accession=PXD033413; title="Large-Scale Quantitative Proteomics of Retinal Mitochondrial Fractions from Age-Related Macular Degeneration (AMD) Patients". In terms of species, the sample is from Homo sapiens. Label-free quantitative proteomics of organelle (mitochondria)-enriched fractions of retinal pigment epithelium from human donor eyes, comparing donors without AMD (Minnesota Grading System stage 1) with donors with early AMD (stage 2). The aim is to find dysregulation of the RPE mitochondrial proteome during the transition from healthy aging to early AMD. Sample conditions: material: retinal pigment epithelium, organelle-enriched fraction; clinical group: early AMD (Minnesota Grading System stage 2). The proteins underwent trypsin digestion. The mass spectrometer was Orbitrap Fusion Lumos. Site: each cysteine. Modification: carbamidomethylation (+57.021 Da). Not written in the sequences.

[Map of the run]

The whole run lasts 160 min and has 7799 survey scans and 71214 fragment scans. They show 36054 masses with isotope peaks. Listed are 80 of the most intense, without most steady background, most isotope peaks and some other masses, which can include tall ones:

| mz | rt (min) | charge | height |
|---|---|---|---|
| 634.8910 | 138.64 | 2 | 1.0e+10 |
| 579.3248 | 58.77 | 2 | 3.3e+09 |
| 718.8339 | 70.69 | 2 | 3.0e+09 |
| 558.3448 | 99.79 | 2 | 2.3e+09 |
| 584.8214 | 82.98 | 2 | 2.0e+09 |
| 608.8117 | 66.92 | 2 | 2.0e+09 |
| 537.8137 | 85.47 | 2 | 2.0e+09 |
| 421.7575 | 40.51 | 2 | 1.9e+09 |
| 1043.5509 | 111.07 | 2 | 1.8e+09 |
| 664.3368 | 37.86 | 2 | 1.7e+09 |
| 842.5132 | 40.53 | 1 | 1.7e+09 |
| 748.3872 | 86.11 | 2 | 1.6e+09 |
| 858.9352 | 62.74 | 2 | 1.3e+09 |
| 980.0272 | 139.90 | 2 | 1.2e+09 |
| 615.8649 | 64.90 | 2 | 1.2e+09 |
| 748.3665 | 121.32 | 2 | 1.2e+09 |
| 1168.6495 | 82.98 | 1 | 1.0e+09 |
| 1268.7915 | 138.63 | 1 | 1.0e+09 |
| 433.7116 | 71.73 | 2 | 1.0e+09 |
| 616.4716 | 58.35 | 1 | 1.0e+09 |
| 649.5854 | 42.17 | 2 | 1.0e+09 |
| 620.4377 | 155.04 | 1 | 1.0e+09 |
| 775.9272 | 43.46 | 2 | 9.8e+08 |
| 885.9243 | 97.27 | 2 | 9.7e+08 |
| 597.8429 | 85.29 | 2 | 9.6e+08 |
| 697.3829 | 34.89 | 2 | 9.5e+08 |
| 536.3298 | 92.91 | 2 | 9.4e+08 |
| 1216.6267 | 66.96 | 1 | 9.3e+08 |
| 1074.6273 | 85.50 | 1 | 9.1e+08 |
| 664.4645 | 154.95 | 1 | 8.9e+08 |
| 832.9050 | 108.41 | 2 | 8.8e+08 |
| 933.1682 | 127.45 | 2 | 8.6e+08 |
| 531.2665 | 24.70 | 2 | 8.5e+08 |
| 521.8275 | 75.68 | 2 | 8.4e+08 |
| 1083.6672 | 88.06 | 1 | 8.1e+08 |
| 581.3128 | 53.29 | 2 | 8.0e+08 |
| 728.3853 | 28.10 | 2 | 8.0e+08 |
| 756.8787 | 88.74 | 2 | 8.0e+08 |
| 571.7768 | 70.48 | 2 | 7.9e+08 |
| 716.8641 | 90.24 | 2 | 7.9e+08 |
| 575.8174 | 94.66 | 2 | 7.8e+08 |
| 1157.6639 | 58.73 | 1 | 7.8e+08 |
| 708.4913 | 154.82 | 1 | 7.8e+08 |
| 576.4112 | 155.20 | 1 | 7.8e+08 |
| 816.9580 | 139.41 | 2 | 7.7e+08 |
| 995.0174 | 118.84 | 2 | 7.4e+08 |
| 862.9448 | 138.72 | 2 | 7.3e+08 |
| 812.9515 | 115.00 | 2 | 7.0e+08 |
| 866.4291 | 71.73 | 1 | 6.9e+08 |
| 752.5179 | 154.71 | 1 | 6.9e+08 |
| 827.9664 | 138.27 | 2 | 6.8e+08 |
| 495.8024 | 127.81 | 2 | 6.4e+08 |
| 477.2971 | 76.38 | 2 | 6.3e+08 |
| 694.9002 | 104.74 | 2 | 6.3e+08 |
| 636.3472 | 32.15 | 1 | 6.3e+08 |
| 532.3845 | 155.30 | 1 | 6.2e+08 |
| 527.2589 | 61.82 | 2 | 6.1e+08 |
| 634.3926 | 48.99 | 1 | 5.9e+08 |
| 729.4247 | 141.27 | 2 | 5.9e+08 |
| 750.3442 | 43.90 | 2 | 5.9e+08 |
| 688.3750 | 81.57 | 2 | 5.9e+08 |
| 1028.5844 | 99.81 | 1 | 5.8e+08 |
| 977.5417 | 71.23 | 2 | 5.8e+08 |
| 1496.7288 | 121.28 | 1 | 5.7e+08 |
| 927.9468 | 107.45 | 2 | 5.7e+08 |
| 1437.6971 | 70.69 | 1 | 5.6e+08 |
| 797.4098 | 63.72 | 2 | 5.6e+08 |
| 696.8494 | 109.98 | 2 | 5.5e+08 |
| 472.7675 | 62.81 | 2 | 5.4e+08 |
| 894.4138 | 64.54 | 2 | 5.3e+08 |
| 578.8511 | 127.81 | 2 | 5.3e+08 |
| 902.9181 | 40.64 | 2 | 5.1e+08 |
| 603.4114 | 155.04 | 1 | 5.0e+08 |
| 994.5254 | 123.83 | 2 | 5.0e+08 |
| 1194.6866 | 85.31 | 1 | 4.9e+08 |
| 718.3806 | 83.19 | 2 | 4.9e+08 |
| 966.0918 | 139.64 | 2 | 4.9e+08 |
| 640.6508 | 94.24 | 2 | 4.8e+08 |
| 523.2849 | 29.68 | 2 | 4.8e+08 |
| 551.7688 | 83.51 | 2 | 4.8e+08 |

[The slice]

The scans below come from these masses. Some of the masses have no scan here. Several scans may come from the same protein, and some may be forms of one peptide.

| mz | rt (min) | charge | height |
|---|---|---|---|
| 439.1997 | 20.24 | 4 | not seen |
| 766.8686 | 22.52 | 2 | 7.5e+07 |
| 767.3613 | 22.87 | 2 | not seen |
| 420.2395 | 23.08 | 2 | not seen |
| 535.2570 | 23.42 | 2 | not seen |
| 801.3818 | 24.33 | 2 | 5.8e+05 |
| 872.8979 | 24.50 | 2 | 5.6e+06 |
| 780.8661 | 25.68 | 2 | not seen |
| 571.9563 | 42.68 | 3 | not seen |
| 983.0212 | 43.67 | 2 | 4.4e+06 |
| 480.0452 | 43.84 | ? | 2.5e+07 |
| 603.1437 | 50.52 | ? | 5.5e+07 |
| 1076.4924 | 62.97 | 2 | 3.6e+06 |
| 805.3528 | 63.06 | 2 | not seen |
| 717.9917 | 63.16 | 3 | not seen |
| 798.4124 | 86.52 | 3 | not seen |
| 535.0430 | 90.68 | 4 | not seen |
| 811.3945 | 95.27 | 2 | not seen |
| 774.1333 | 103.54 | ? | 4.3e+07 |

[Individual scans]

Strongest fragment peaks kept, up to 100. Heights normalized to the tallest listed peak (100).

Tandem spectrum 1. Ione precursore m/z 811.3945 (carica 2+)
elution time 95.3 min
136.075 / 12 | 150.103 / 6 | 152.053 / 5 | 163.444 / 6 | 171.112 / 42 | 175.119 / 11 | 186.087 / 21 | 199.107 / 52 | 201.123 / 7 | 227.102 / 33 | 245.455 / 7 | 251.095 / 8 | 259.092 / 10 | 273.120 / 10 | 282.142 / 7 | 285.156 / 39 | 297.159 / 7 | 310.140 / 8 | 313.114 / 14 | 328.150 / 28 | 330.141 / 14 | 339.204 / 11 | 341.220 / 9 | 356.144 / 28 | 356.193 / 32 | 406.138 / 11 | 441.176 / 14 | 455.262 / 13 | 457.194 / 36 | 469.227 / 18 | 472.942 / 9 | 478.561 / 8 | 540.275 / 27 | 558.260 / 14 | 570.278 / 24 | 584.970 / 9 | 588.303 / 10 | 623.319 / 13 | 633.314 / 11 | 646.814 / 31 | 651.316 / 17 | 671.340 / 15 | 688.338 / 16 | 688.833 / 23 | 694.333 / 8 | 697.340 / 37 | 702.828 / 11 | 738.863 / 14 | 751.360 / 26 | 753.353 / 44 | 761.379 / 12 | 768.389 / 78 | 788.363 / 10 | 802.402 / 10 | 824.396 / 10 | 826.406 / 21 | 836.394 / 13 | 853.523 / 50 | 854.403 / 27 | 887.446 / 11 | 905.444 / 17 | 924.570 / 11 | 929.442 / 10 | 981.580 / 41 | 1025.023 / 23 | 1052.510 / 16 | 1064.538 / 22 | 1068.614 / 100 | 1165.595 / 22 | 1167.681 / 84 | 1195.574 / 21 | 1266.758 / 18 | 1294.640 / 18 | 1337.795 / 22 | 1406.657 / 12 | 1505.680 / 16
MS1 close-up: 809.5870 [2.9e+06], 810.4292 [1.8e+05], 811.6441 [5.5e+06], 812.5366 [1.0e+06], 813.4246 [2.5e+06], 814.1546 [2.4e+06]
Fragment assignments:
- 768.389: y8+
- 199.107: b2+
- 753.353: int(PEELFH)
- 171.112: a2+
- 457.194: b4+
- 328.150: b3+
- 356.144: int(PEE)
- 854.403: b7+
- 751.360: y8-NH3+
- 570.278: b5+
- 688.833: b13++
- 1165.595: y11+
- 1064.538: b9+
- 826.406: a7+
- 1294.640: y12+
- 469.227: int(PEEL)
- 905.444: y9+
- 1052.510: y10+
- 671.340: y7+
- 313.114: int(D(-h2o)SQ)
- 558.260: y6+
- 836.394: b7-H2O+
- 1406.657: y13-NH3+
- 887.446: y9-H2O+
- 339.204: int(PLGA)
- 802.402: prec-H2O++
- 310.140: b3-H2O+
Suggested sequence: TPEELFHPLGAD(-h2o)SQV
Probability: 45%
Lower-ranked matches: TPEELFHPLGADS(-h2o)QV (confidence 40%)
The site of the modification is ambiguous.

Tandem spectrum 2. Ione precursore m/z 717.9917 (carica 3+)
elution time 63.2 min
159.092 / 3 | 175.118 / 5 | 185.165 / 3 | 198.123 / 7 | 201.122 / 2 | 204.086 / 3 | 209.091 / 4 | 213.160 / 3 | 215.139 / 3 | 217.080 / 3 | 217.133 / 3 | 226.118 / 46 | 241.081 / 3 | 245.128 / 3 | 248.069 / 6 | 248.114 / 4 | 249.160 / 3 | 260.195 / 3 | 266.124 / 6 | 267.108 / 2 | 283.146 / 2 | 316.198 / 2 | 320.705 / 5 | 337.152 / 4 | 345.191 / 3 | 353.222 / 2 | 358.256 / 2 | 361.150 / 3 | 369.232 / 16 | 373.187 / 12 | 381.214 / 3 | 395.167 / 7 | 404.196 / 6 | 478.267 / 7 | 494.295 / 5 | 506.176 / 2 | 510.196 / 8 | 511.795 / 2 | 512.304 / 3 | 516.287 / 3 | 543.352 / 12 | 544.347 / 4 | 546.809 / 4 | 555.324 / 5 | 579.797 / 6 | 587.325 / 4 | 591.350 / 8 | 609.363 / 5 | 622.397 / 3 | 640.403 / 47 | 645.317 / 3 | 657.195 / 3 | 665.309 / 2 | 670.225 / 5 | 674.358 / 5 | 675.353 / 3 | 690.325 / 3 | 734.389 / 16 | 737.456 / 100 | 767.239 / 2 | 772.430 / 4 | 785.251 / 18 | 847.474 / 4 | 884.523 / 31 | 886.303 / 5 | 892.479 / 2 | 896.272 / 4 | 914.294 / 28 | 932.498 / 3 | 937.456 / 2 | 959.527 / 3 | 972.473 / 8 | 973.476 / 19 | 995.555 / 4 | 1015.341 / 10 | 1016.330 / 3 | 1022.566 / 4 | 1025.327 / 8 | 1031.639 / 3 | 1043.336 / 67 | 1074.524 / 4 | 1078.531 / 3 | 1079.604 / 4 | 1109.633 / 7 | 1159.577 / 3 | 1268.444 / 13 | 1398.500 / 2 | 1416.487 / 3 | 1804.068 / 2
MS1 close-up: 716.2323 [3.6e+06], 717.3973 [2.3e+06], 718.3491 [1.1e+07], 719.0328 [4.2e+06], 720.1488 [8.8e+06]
Fragment assignments:
- 737.456: y7+
- 1043.336: b9+
- 640.403: y6+
- 226.118: int(PQ)
- 884.523: y8+
- 914.294: b8+
- 785.251: b7+
- 369.232: y7++
- 1268.444: b11+
- 373.187: int(PQF)
- 543.352: y5+
- 1015.341: a9+
- 510.196: b5+
- 1025.327: b9-H2O+
- 591.350: int(PPPSVI)
- 395.167: b4+
- 478.267: int(PPPSV)
- 1109.633: y10+
- 198.123: int(PQ-CO)
- 266.124: b3+
- 670.225: b6+
- 494.295: int(PPSVI)
- 555.324: y10++
- 886.303: a8+
- 320.705: y6++
- 546.809: y10-NH3++
- 995.555: y9-NH3+
- 248.114: b3-H2O+
- 215.139: y4-NH3++
- 217.133: int(FP-CO)
- 260.195: y2+
- 675.353: y12-H2O++
- 622.397: y6-H2O+
- 381.214: int(PPSV)
- 185.165: int(VI-CO)
- 245.128: int(FP)
- 213.160: int(VI)
- 1398.500: b12-NH3+
- 767.239: b7-H2O+
- 267.108: int(HE)
Suggested sequence: GAHEDCDEEPQFPPPSVIK
Probability: 99%

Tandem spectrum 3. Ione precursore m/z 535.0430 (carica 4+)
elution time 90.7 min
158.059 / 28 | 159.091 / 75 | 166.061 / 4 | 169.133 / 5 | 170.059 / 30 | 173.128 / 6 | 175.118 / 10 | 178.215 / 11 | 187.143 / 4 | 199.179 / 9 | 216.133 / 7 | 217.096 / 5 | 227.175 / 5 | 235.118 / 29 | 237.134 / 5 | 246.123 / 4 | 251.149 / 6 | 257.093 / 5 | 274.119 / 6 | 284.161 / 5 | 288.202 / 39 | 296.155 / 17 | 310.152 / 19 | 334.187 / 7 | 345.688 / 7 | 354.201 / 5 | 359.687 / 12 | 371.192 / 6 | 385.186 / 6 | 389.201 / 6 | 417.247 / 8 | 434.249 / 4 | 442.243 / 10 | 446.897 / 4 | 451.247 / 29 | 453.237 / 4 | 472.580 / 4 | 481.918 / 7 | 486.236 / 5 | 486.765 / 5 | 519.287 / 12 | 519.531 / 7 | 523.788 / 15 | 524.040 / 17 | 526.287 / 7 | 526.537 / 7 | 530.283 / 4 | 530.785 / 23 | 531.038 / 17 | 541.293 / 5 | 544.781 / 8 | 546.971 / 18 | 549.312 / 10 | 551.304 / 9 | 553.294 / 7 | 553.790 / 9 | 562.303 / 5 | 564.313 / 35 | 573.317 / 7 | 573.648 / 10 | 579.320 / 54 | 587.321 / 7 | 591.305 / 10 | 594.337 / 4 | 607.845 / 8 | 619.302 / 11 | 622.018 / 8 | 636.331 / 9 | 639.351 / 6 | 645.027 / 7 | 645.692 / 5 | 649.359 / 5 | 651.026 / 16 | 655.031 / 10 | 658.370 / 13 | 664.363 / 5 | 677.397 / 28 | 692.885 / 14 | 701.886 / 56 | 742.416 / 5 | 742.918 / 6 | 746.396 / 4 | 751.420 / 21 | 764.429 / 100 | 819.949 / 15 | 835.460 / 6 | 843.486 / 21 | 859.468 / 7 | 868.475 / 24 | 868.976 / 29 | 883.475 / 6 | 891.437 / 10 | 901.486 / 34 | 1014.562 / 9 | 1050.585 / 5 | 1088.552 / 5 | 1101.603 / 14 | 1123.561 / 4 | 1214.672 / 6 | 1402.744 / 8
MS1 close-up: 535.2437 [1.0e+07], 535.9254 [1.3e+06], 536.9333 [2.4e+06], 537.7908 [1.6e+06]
Fragment assignments:
- 764.429: y6+
- 159.091: Imm-W
- 701.886: y12++
- 579.320: y15+++
- 288.202: y2+
- 564.313: y4+
- 901.486: y7+
- 868.976: y15++ 13C
- 235.118: int(PH)
- 451.247: y7++
- 677.397: y5+
- 868.475: y15++
- 530.785: prec-NH3++++
- 751.420: y13++
- 310.152: b5-NH3++
- 546.971: y14+++
- 531.038: prec-NH3++++ 13C
- 651.026: y17+++
- 819.949: y14++
- 692.885: y12-H2O++
- 1101.603: y9+
- 658.370: y11++
- 359.687: b6-NH3++
- 619.302: b5-NH3+
- 175.118: y1+
- 442.243: y7-H2O++
- 1014.562: y8+
- 636.331: b5+
- 553.790: b10-NH3++
- 551.304: y9++
- 607.845: y10++
- 417.247: y3+
- 622.018: y16+++
- 216.133: int(SK)
- 859.468: y15-H2O++
- 553.294: b10-H2O++
- 334.187: int(PHV)
- 385.186: b3-NH3+
- 883.475: y7-H2O+
- 742.918: y13-H2O++ 13C
- 389.201: int(STLS)
- 251.149: int(LH)
- 274.119: b2+
- 649.359: y11-H2O++
- 237.134: int(HV)
- 742.416: y13-H2O++
- 562.303: b10++
- 453.237: b8-H2O++
- 246.123: a2+
Suggested sequence: WSKPHVSTLSLHSLFELR
Probability: 99%

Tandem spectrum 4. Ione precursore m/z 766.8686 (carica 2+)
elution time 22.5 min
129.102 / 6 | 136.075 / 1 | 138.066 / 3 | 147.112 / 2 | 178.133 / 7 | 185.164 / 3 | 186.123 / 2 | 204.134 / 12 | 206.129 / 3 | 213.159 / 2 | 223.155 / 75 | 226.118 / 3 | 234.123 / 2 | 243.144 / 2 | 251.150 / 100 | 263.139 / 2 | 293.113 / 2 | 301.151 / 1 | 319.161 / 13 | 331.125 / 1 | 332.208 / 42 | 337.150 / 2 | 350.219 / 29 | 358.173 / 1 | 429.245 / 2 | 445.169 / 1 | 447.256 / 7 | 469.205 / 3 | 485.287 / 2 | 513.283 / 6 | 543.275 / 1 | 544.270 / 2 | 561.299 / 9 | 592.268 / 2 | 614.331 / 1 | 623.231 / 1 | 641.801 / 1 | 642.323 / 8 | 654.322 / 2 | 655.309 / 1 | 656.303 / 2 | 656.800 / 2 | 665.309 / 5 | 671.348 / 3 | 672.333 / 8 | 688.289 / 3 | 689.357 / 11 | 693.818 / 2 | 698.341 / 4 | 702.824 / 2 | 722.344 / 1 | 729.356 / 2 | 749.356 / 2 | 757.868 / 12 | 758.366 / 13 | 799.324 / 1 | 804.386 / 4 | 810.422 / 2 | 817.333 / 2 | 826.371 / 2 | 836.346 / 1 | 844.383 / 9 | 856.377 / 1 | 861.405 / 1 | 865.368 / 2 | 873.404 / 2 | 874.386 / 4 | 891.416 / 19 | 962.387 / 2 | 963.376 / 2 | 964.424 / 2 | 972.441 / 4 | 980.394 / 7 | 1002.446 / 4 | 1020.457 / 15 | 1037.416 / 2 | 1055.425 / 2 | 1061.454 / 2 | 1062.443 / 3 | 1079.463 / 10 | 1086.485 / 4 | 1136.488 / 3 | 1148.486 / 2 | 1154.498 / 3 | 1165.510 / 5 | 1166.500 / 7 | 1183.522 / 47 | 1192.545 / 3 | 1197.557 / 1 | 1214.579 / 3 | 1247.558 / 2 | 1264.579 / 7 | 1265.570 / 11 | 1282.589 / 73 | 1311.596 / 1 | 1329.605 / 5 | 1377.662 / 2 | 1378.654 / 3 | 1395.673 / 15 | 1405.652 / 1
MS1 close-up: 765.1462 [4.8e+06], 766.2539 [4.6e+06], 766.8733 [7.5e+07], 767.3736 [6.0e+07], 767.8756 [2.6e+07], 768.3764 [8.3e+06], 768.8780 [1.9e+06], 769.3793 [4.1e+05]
Fragment assignments:
- 251.150: b2+
- 223.155: a2+
- 1282.589: y11+
- 1183.522: y10+
- 332.208: b3-H2O+
- 350.219: b3+
- 891.416: y8+
- 1395.673: y12+
- 1020.457: y9+
- 319.161: y3+
- 758.366: prec-H2O++ 13C
- 204.134: y2+
- 757.868: prec-H2O++
- 689.357: y6+
- 1265.570: y11-NH3+
- 844.383: b7+
- 561.299: y5+
- 672.333: y6-NH3+
- 642.323: b5+
- 447.256: y4+
- 1264.579: y11-H2O+
- 1166.500: y10-NH3+
- 129.102: y1-H2O+
- 513.283: b4+
- 665.309: b11++
- 1329.605: b11+
- 1165.510: y10-H2O+
- 804.386: y7+
- 1002.446: y9-H2O+
- 1086.485: b9+
- 972.441: b8+
- 698.341: y12++
- 874.386: y8-NH3+
- 1214.579: b10+
- 185.164: int(LV-CO)
- 671.348: y6-H2O+
- 1378.654: y12-NH3+
- 544.270: y5-NH3+
- 485.287: a4+
- 1377.662: y12-H2O+
- 429.245: y4-H2O+
- 729.356: b6+
- 873.404: y8-H2O+
- 243.144: int(NK)
- 213.159: int(LV)
- 293.113: int(YE)
- 656.800: b11-NH3++
- 693.818: b12++
- 186.123: y2-H2O+
- 656.303: b11-H2O++
- 147.112: y1+
- 826.371: b7-H2O+
- 263.139: int(VY)
- 592.268: y10++
- 136.075: Imm-Y
- 641.801: y11++
- 614.331: a5+
- 445.169: int(SDQN)
- 331.125: int(SDQ)
- 301.151: y3-H2O+
- 1311.596: b11-H2O+
- 1197.557: b10-NH3+
- 358.173: int(NKD)
Suggested sequence: HLVYESDQNKDGK
Probability: 99%

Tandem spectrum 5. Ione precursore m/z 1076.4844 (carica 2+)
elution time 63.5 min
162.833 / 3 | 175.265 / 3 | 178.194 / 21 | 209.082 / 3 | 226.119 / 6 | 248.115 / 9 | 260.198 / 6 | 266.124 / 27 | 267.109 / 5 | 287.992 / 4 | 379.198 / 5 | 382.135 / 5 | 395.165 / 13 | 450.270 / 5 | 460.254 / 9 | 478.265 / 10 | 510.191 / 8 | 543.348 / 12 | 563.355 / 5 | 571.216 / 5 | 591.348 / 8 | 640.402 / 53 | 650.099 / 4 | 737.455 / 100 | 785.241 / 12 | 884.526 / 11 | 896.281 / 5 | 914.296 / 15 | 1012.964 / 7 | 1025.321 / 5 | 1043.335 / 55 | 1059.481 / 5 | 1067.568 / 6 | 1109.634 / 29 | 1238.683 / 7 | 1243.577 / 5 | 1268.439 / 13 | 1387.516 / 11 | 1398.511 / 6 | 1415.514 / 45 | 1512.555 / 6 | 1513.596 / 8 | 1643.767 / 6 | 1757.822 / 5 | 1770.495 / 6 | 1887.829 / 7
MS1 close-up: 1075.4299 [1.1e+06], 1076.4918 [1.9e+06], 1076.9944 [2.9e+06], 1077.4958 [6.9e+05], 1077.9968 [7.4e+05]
The same neutral mass as scan 2, at another charge and at about the same time. The peaks in common include that scan's b9+, b11+, y2+, y5+, y6+, y7+, y8+ and y10+.
Fragment assignments:
- 737.455: y7+
- 1043.335: b9+
- 640.402: y6+
- 1415.514: b12+
- 1109.634: y10+
- 266.124: b3+
- 914.296: b8+
- 395.165: b4+
- 1268.439: b11+
- 785.241: b7+
- 543.348: y5+
- 1387.516: a12+
- 884.526: y8+
- 478.265: int(PPPSV)
- 248.115: b3-H2O+
- 510.191: b5+
- 591.348: int(PPPSVI)
- 1238.683: y11+
- 1512.555: b13+
- 226.119: int(PQ)
- 260.198: y2+
- 1398.511: b12-NH3+
- 1025.321: b9-H2O+
- 267.109: int(HE)
- 382.135: int(HED)
- 379.198: int(PPPS)
- 1757.822: y15+
- 896.281: b8-H2O+
Suggested sequence: GAHEDCDEEPQFPPPSVIK
Probability: 99%

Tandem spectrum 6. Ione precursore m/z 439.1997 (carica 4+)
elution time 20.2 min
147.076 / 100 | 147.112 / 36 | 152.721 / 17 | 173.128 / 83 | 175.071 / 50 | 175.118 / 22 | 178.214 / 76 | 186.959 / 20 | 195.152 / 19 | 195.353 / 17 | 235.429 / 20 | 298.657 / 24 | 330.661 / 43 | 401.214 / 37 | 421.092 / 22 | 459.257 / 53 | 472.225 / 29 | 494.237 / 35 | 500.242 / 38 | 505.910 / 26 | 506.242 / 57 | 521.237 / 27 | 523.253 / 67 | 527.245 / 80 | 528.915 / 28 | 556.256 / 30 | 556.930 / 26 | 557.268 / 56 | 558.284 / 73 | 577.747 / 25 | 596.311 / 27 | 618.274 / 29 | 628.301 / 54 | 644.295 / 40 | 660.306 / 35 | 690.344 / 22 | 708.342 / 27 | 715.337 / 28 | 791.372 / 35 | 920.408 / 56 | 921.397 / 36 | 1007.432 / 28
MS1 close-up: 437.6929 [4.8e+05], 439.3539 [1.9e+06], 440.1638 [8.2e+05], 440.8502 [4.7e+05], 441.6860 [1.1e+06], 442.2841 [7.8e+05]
Fragment assignments:
- 147.076: a2+
- 527.245: y13+++
- 523.253: y4+
- 459.257: y4-CH4SO+
- 175.071: b2+
- 330.661: y5++
- 147.112: y1+
- 660.306: y5+
- 556.256: y14+++
- 618.274: y10++
- 596.311: y5-CH4SO+
Suggested sequence: SSTSRPDAYEHTQM(ox)K
Probability: 90%

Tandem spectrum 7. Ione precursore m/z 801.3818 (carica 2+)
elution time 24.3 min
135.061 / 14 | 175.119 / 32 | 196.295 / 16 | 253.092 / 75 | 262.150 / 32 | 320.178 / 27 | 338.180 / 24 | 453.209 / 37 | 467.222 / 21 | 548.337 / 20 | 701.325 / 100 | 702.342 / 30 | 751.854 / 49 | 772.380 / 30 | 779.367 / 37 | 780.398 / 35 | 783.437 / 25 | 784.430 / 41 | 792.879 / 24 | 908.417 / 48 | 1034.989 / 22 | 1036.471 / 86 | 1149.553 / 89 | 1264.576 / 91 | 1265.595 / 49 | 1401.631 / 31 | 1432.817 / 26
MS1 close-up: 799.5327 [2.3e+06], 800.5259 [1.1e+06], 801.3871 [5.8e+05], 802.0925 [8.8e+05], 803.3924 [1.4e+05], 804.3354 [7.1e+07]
Fragment assignments:
- 701.325: y11++
- 1264.576: y10+
- 1149.553: y9+
- 1036.471: y8+
- 253.092: int(HD)
- 751.854: y12++
- 908.417: y7+
- 453.209: b4+
- 779.367: y6+
- 262.150: y2+
- 175.119: y1+
- 1401.631: y11+
- 792.879: prec-NH3++
- 338.180: b3+
- 467.222: int(THDL)
Suggested sequence: VTHDLQEMKEESR
Probability: 99%

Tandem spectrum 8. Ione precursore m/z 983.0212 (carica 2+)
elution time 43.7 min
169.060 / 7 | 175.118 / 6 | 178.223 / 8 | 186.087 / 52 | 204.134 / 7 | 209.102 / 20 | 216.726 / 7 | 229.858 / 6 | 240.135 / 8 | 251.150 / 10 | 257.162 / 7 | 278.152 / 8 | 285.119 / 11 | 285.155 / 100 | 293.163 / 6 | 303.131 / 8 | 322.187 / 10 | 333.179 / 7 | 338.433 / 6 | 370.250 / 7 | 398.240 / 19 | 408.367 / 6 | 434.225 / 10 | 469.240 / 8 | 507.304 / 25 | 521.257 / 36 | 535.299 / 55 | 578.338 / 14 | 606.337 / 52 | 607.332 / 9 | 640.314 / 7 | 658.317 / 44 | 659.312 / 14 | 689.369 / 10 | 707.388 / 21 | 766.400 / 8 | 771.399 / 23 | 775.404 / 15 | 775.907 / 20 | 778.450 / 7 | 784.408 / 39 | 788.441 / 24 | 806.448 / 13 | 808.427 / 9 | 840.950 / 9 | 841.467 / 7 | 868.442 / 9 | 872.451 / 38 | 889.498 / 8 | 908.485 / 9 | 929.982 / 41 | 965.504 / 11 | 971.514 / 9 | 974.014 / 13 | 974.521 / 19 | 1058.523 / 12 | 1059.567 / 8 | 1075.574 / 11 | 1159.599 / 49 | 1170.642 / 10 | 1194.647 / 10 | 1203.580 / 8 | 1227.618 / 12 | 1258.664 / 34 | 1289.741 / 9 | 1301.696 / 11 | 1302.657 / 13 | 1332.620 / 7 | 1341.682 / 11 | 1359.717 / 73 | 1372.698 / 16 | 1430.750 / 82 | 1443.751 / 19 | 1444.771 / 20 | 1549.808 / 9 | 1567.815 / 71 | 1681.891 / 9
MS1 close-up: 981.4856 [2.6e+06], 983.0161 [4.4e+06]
Fragment assignments:
- 285.155: b3+
- 1430.750: y14+
- 1359.717: y13+
- 1567.815: y15+
- 535.299: b5+
- 606.337: b6+
- 186.087: b2+
- 1159.599: y11+
- 658.317: y6+
- 784.408: y15++
- 872.451: y8+
- 521.257: y5+
- 1258.664: y12+
- 507.304: a5+
- 788.441: b8-H2O+
- 771.399: y7+
- 707.388: b7+
- 209.102: int(HA)
- 775.907: y15-H2O++ 13C
- 974.521: prec-NH3++
- 398.240: b4+
- 775.404: y15-H2O++
- 578.338: a6+
- 974.014: prec-H2O++
- 806.448: b8+
- 251.150: int(IH)
- 322.187: int(IHA)
- 1194.647: b12+
- 434.225: y4+
- 689.369: b7-H2O+
- 971.514: y9+
- 840.950: y16++
- 1549.808: y15-H2O+
- 808.427: b16-NH3++
- 889.498: b9-H2O+
- 204.134: y2+
- 169.060: b2-NH3+
- 257.162: a3+
- 333.179: y3+
Suggested sequence: ANVIHATVTSVTLHSTEGK
Probability: 99%

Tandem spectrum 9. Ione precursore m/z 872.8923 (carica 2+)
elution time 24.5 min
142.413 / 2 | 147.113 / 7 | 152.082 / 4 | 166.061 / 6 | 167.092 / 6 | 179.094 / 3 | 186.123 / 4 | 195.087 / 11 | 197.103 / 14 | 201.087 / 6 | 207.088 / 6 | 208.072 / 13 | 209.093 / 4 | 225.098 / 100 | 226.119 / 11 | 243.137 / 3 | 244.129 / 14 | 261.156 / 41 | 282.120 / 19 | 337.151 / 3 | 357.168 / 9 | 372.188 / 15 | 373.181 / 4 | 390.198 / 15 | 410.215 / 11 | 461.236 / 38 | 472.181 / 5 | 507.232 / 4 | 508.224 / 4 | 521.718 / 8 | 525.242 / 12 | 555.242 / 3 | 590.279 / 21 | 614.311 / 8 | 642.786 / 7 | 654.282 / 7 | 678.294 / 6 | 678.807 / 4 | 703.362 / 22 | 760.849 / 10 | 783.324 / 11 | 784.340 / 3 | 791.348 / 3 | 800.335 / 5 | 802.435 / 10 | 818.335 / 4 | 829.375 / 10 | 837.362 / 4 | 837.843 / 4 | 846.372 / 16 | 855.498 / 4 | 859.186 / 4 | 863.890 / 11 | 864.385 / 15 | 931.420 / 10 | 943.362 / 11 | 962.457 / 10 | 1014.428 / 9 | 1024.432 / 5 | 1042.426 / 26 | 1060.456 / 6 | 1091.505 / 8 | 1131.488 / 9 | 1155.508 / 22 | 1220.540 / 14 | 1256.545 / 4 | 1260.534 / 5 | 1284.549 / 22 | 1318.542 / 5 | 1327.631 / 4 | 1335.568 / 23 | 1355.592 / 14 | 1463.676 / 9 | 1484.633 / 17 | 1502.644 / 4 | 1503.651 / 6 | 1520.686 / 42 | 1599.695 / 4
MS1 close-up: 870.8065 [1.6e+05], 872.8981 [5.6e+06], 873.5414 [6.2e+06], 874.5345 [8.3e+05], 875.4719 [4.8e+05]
Fragment assignments:
- 225.098: b2+
- 1520.686: y13+
- 261.156: y2+
- 461.236: y4+
- 1042.426: b9+
- 1335.568: y11+
- 703.362: y6+
- 1284.549: b11+
- 1155.508: b10+
- 590.279: y5+
- 282.120: b3+
- 1484.633: b13+
- 864.385: prec-NH3++
- 372.188: y3-H2O+
- 390.198: y3+
- 1220.540: y10+
- 197.103: a2+
- 244.129: y2-NH3+
- 1355.592: b12+
- 525.242: b5+
- 195.087: int(HG)
- 863.890: prec-H2O++
- 783.324: b7+
- 943.362: b8+
- 410.215: b4+
- 829.375: y14++
- 802.435: y7+
- 760.849: y13++
- 962.457: y8+
- 1463.676: y12+
- 1014.428: a9+
- 1091.505: y9+
- 521.718: b9++
- 654.282: b6+
- 642.786: b11++
- 147.113: y1+
- 167.092: int(HG-CO)
- 201.087: int(EA)
- 1503.651: y13-NH3+
- 678.294: b12++
- 207.088: b2-H2O+
- 1318.542: y11-NH3+
- 472.181: b8++
- 507.232: b5-H2O+
- 186.123: int(GK)
Suggested sequence: SHGKDEECVLEAENK
Probability: 99%

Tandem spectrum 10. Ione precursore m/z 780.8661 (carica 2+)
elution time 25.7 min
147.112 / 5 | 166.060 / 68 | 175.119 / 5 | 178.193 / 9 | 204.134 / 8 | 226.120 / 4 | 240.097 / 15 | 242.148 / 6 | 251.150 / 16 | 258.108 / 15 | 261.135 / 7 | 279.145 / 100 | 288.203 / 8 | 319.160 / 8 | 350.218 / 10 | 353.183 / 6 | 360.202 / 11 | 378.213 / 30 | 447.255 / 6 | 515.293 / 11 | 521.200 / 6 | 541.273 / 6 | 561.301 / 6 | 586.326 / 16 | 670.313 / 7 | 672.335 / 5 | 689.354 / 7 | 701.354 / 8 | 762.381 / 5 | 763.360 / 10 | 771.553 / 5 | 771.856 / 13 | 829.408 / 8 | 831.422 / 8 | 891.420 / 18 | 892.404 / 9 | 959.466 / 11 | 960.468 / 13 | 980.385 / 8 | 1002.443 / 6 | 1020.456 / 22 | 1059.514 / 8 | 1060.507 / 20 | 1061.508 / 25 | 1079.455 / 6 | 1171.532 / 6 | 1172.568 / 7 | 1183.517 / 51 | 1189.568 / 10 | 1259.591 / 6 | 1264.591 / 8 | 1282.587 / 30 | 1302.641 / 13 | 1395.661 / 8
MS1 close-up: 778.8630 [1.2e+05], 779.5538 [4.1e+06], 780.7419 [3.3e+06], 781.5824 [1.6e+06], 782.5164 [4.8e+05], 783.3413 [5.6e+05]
Against scan 4, this peptide measures about 27.99 Da heavier. Shared peaks include scan 4's y4+, y5+, y6+, y8+, y9+, y10+, y11+ and y12+. Shifted by that mass: scan 4's b2+ to 279.145, b3+ to 378.213, b4+ to 541.273, b5+ to 670.313.
Fragment assignments:
- 279.145: b2+
- 166.060: b1+
- 1183.517: y10+
- 378.213: b3+
- 1282.587: y11+
- 1020.456: y9+
- 891.420: y8+
- 251.150: a2+
- 771.856: prec-H2O++
- 360.202: b3-H2O+
- 350.218: a3+
- 204.134: y2+
- 1395.661: y12+
- 319.160: y3+
- 689.354: y6+
- 670.313: b5+
- 261.135: b2-H2O+
- 1002.443: y9-H2O+
- 541.273: b4+
- 561.301: y5+
- 447.255: y4+
- 672.335: y6-NH3+
- 147.112: y1+
Suggested sequence: (fo)-HLVYESDQNKDGK
Probability: 90%

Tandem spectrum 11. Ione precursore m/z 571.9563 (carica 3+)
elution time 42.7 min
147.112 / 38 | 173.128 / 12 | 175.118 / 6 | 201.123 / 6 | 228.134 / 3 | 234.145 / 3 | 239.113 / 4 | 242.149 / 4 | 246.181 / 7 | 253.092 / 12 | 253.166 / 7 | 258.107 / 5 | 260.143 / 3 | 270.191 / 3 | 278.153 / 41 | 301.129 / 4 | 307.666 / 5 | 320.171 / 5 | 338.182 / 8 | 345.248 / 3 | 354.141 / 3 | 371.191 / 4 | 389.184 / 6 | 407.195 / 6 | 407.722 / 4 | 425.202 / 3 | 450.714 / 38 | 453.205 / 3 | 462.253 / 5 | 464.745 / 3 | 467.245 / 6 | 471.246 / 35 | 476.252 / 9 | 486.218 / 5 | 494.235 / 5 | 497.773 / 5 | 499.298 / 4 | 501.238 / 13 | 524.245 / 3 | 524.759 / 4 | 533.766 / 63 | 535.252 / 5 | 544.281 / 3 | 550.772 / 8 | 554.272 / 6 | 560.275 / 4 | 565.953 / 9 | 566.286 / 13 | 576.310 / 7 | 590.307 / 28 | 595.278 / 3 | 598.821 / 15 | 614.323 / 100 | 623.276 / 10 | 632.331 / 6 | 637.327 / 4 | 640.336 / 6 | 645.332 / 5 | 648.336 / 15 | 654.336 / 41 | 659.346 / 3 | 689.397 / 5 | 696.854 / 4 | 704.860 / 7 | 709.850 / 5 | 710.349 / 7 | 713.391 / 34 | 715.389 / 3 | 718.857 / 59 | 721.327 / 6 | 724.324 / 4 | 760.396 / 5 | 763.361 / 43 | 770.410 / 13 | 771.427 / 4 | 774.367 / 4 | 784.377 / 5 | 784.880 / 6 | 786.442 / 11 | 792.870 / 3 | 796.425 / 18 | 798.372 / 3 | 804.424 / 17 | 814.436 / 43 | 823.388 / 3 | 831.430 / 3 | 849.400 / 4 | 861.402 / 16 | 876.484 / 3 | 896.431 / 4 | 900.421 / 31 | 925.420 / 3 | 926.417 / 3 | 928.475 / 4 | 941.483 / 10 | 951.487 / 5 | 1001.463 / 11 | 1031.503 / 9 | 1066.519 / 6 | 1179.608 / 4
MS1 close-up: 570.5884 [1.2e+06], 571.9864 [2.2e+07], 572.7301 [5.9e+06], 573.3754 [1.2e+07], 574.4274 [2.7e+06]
Fragment assignments:
- 614.323: b6+
- 533.766: b10++
- 718.857: b13++
- 763.361: y6+
- 814.436: b8+
- 278.153: y2+
- 654.336: b12++
- 147.112: y1+
- 450.714: y7++
- 713.391: b7+
- 900.421: y7+
- 590.307: b11++
- 796.425: b8-H2O+
- 648.336: y5+
- 566.286: prec-NH3+++
- 501.238: y8++
- 173.128: int(VT-CO)
- 253.092: int(HD)
- 786.442: a8+
- 1001.463: y8+
- 476.252: b9++
- 565.953: prec-H2O+++
- 550.772: y9++
- 338.182: int(VTH)
- 253.166: b2-NH3+
- 710.349: b13-NH3++
- 784.880: b14++ 13C
- 201.123: int(VT)
- 407.195: y3+
- 467.245: b9-H2O++
- 1066.519: b10+
- 389.184: y3-H2O+
- 258.107: int(QE)
- 486.218: int(DLQE)
- 535.252: y4+
- 645.332: b12-H2O++
- 784.377: b14++
- 709.850: b13-H2O++
- 494.235: int(HDLQ)
- 307.666: b6++
- 320.171: int(VTH-H2O)
- 499.298: b5+
- 371.191: int(LQE)
- 524.759: b10-H2O++
- 239.113: int(TH)
- 407.722: b8++
- 242.149: int(LQ)
- 1179.608: b11+
- 453.205: int(DVTH)
- 260.143: y2-H2O+
- 270.191: b2+
- 354.141: int(THD)
Suggested sequence: LRGTADVTHDLQEMK
Probability: 99%

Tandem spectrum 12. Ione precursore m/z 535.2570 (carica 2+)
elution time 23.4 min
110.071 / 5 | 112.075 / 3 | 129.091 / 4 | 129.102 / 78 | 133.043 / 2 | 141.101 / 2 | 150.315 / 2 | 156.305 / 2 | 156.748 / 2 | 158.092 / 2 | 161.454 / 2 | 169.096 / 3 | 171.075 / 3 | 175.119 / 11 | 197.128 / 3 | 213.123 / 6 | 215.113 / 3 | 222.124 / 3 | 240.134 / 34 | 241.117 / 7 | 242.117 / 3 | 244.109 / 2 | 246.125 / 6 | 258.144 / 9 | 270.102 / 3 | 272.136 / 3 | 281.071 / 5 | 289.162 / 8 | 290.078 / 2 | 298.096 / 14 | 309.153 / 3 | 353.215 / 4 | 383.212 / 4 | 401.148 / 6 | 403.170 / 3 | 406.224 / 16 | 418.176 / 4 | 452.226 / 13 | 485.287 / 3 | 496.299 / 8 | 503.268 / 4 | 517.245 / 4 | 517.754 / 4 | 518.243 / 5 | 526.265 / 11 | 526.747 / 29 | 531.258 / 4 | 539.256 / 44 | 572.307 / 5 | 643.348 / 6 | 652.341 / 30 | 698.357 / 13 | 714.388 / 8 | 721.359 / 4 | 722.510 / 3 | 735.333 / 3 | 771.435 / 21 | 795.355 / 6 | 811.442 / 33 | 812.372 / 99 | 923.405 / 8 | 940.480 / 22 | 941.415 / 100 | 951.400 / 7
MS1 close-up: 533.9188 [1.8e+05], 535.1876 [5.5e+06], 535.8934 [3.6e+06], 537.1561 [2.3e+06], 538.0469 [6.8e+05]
Fragment assignments:
- 941.415: y8+
- 812.372: y7+
- 539.256: y5+
- 240.134: b2-H2O+
- 652.341: y6+
- 526.747: prec-NH3++
- 452.226: y4+
- 175.119: y1+
- 258.144: b2+
- 923.405: y8-H2O+
- 289.162: y3+
- 241.117: b2-NH3+
- 795.355: y7-NH3+
- 401.148: b3-NH3+
- 503.268: a4+
- 418.176: b3+
- 531.258: b4+
- 272.136: y3-NH3+
- 215.113: y2-NH3+
- 290.078: int(EC)
- 158.092: y1-NH3+
- 133.043: Imm-C(cam)
Suggested sequence: KECLSYGGR
Probability: 99%

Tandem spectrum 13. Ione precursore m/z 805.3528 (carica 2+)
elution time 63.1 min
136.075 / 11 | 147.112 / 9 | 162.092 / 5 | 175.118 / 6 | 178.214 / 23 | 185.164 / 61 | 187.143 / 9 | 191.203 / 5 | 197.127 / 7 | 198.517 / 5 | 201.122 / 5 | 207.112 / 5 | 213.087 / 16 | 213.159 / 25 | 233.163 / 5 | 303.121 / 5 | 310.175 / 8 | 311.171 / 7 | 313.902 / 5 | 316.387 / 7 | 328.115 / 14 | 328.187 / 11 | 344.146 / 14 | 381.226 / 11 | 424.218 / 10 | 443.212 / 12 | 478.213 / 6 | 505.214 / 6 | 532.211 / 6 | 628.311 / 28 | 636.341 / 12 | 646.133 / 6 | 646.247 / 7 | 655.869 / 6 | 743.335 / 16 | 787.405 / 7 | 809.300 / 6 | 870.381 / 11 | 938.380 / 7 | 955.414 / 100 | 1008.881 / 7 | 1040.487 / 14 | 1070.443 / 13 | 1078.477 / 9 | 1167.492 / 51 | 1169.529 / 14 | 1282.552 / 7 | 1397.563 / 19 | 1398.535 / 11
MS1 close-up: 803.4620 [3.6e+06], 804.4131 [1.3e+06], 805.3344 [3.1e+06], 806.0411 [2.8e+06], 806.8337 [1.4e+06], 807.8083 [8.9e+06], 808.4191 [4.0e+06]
Fragment assignments:
- 955.414: y8+
- 185.164: a2+
- 1167.492: y10+
- 628.311: y5+
- 213.159: b2+
- 1397.563: y12+
- 743.335: y6+
- 213.087: int(DP)
- 344.146: int(LDD)
- 328.115: int(DDP)
- 1070.443: y9+
- 443.212: b4+
- 328.187: b3+
- 136.075: Imm-Y
- 424.218: y3+
- 147.112: y1+
- 310.175: y2+
- 646.247: int(PDDGFN)
- 938.380: y8-NH3+
- 478.213: y8++
Suggested sequence: VLDDPDPDDGFNYK
Probability: 99%

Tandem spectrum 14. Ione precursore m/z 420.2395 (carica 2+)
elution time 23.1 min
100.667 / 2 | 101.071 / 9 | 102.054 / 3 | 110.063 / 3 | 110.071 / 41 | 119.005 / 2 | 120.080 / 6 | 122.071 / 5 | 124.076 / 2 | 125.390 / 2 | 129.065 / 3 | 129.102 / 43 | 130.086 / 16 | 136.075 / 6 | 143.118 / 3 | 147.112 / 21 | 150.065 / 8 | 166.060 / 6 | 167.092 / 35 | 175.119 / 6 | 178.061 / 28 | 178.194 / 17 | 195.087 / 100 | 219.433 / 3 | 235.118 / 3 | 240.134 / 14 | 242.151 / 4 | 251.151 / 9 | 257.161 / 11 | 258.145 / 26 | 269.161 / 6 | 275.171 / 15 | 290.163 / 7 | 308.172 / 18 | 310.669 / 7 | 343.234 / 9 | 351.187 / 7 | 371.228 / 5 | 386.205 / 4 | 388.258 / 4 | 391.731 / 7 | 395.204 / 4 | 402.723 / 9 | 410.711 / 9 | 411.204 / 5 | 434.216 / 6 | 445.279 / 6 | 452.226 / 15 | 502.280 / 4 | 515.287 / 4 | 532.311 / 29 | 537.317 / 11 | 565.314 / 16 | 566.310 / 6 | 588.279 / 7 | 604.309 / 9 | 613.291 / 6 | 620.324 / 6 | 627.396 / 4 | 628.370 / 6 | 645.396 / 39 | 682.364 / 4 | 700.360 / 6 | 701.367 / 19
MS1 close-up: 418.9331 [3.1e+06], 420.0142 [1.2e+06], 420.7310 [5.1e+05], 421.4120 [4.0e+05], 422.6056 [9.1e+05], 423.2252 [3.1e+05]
Fragment assignments:
- 195.087: b2+
- 129.102: y1-H2O+
- 110.071: Imm-H
- 645.396: y6+
- 167.092: a2+
- 532.311: y5+
- 258.145: y2-NH3+
- 147.112: y1+
- 308.172: b3+
- 130.086: y1-NH3+
- 565.314: b6+
- 452.226: b5+
- 275.171: y2+
- 537.317: a6+
- 257.161: y2-H2O+
- 101.071: Imm-Q
- 251.151: int(HL)
- 391.731: y7++
- 290.163: b3-H2O+
- 445.279: y4+
- 628.370: y6-NH3+
- 434.216: b5-H2O+
- 371.228: y3-NH3+
- 386.205: int(SGLQ)
- 242.151: int(LQ)
- 515.287: y5-NH3+
- 395.204: b4+
- 388.258: y3+
Suggested sequence: GHLSGLQK
Probability: 99%

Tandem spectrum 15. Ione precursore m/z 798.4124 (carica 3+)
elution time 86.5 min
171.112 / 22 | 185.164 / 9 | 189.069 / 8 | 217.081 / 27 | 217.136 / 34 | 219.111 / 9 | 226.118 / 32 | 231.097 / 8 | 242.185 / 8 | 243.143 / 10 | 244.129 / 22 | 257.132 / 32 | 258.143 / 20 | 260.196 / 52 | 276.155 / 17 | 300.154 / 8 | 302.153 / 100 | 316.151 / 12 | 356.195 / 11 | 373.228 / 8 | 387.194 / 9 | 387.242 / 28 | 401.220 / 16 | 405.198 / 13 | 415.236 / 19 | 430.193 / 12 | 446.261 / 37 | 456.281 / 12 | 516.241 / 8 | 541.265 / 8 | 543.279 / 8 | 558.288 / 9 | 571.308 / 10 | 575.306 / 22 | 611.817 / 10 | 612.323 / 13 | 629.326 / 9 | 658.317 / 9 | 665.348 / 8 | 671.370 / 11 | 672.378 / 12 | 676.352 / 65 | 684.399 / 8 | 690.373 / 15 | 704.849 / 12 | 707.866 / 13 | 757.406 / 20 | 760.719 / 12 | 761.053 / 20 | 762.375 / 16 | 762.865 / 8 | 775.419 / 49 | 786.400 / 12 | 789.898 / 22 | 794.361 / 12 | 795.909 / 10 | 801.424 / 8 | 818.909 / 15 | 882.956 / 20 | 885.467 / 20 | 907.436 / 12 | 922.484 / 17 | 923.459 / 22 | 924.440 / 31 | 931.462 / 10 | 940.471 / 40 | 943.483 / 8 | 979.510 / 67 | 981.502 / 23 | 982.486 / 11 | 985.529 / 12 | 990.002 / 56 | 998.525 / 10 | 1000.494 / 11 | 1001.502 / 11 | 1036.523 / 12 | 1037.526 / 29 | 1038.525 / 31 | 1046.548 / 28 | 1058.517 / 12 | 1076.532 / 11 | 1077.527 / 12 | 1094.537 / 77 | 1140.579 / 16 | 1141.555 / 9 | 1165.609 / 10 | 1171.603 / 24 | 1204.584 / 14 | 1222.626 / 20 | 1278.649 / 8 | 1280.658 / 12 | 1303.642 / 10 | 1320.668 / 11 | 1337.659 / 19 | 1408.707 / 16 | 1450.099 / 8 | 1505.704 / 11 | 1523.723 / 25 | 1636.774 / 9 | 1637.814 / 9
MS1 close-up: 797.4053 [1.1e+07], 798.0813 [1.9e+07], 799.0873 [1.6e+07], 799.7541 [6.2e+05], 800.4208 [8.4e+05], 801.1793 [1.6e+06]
Fragment assignments:
- 302.153: b3+
- 1094.537: y10+
- 979.510: y9+
- 676.352: y6+
- 990.002: y18++
- 260.196: y2+
- 775.419: y7+
- 940.471: y17++
- 446.261: y4+
- 1037.526: y19-H2O++
- 1046.548: y19++
- 387.242: a4+
- 1523.723: y14+
- 1171.603: b11+
- 981.502: y18-NH3++
- 244.129: int(DK)
- 171.112: b2+
- 575.306: y5+
- 761.053: y21+++ 13C
- 1222.626: y11+
- 882.956: y16++
- 757.406: y7-H2O+
- 1337.659: y12+
- 415.236: b4+
- 922.484: y8+
- 1408.707: y13+
- 1140.579: y21++
- 401.220: int(GMIV)
- 762.375: y14++
- 818.909: y15++
- 707.866: b13++
- 612.323: y11++ 13C
- 760.719: y21+++
- 704.849: y13++
- 985.529: b9+
- 456.281: int(IVDK)
- 1077.527: y10-NH3+
- 1058.517: b20-H2O++
- 1076.532: y10-H2O+
- 1505.704: y14-H2O+
- 931.462: y17-H2O++
- 611.817: y11++
- 629.326: b6+
- 231.097: int(TE)
- 189.069: int(GM)
- 242.185: y2-H2O+
- 300.154: int(IDA)
Suggested sequence: LGMIVDKIDADKDGFVTEGELK
Probability: 99%
Probable co-eluting peptide: TDVNKIEEFLEEK, charge 2, m/z 797.40; its peaks: b2+ 217.081, y2+ 276.155, b3+ 316.151, y3+ 405.198, b4+ 430.193, b5+ 558.288, y5+ 665.348, b6+ 671.370, y8+ 1036.523

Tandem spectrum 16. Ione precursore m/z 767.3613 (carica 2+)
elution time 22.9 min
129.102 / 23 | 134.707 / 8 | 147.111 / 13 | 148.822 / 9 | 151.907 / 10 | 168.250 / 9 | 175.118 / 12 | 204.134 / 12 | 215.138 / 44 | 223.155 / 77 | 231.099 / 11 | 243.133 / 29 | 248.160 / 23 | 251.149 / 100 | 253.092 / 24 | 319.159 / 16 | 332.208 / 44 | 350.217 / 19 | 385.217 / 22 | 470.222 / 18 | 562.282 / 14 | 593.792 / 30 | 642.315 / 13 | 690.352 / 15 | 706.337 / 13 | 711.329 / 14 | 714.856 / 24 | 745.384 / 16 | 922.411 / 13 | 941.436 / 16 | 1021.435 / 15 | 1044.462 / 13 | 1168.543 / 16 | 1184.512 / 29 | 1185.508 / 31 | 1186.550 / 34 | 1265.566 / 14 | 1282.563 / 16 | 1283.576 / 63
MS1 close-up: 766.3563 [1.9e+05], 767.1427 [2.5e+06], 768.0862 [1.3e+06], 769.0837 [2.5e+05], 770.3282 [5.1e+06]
Relative to scan 4, this peptide measures about 0.99 Da heavier. Recurring here: scan 4's b2+, b3+, b5+, y1+, y2+ and y3+. Shifted by that mass: that scan's y5+ to 562.282, y6+ to 690.352, y9+ to 1021.435, y10+ to 1184.512, y11+ to 1283.576.
Fragment assignments:
- 251.149: b2+
- 223.155: a2+
- 1283.576: y11+
- 332.208: b3-H2O+
- 1185.508: y10+ 13C
- 1184.512: y10+
- 129.102: y1-H2O+
- 350.217: b3+
- 319.159: y3+
- 690.352: y6+
- 1021.435: y9+
- 562.282: y5+
- 1265.566: y11-H2O+
- 642.315: b5+
- 147.111: y1+
- 204.134: y2+
Suggested sequence: HLVYESDQN(deam)KDGK
Probability: 85%
Lower-ranked matches: HLVYESDQ(deam)NKDGK (confidence 5%)
The site of the modification is ambiguous.

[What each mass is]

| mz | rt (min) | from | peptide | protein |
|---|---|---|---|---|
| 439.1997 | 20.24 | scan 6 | SSTSRPDAYEHTQM(ox)K | BCAP29 |
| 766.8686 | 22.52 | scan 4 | HLVYESDQNKDGK | CALU |
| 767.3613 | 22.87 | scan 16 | HLVYESDQN(deam)KDGK (site uncertain) | CALU |
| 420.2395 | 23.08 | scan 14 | GHLSGLQK | SLC4A5 |
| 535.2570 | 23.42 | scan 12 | KECLSYGGR | SLC4A5 |
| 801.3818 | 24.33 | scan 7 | VTHDLQEMKEESR | SLC2A1 |
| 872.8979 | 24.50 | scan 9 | SHGKDEECVLEAENK | BCAP29 |
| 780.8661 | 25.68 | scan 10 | (fo)-HLVYESDQNKDGK | CALU |
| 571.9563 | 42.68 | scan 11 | LRGTADVTHDLQEMK | SLC2A1 |
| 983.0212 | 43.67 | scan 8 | ANVIHATVTSVTLHSTEGK | PCYOX1L |
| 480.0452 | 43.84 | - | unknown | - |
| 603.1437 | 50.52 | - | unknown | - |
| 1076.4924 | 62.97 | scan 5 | GAHEDCDEEPQFPPPSVIK | SLC4A5 |
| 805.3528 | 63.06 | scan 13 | VLDDPDPDDGFNYK | CALU |
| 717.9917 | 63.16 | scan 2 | GAHEDCDEEPQFPPPSVIK | SLC4A5 |
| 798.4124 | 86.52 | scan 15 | LGMIVDKIDADKDGFVTEGELK | a variant or close relative of CALU |
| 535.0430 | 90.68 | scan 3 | WSKPHVSTLSLHSLFELR | SLC4A5 |
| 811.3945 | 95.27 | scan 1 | TPEELFHPLGAD(-h2o)SQV (site uncertain) | SLC2A1 |
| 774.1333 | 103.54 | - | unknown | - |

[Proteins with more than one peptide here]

- Scans 1, 7 and 11: 3 peptides of Solute carrier family 2, facilitated glucose transporter member 1 (SLC2A1, P11166). These scans cover residues 231-249 and 478-492 of its 492 residues.
- Scans 2, 3, 5, 12 and 14: 4 peptides of Electrogenic sodium bicarbonate cotransporter 4 (SLC4A5, Q9BY07). These scans cover residues 49-56, 149-166, 723-731 and 1090-1108 of its 1137 residues.
- Scans 4, 10, 13, 15 and 16: 3 peptides of Calumenin (CALU, O43852) or of its close relatives.
- Scans 6 and 9: 2 peptides of B-cell receptor-associated protein 29 (BCAP29, Q9UHQ4). These scans cover residues 82-96 and 164-178 of its 241 residues.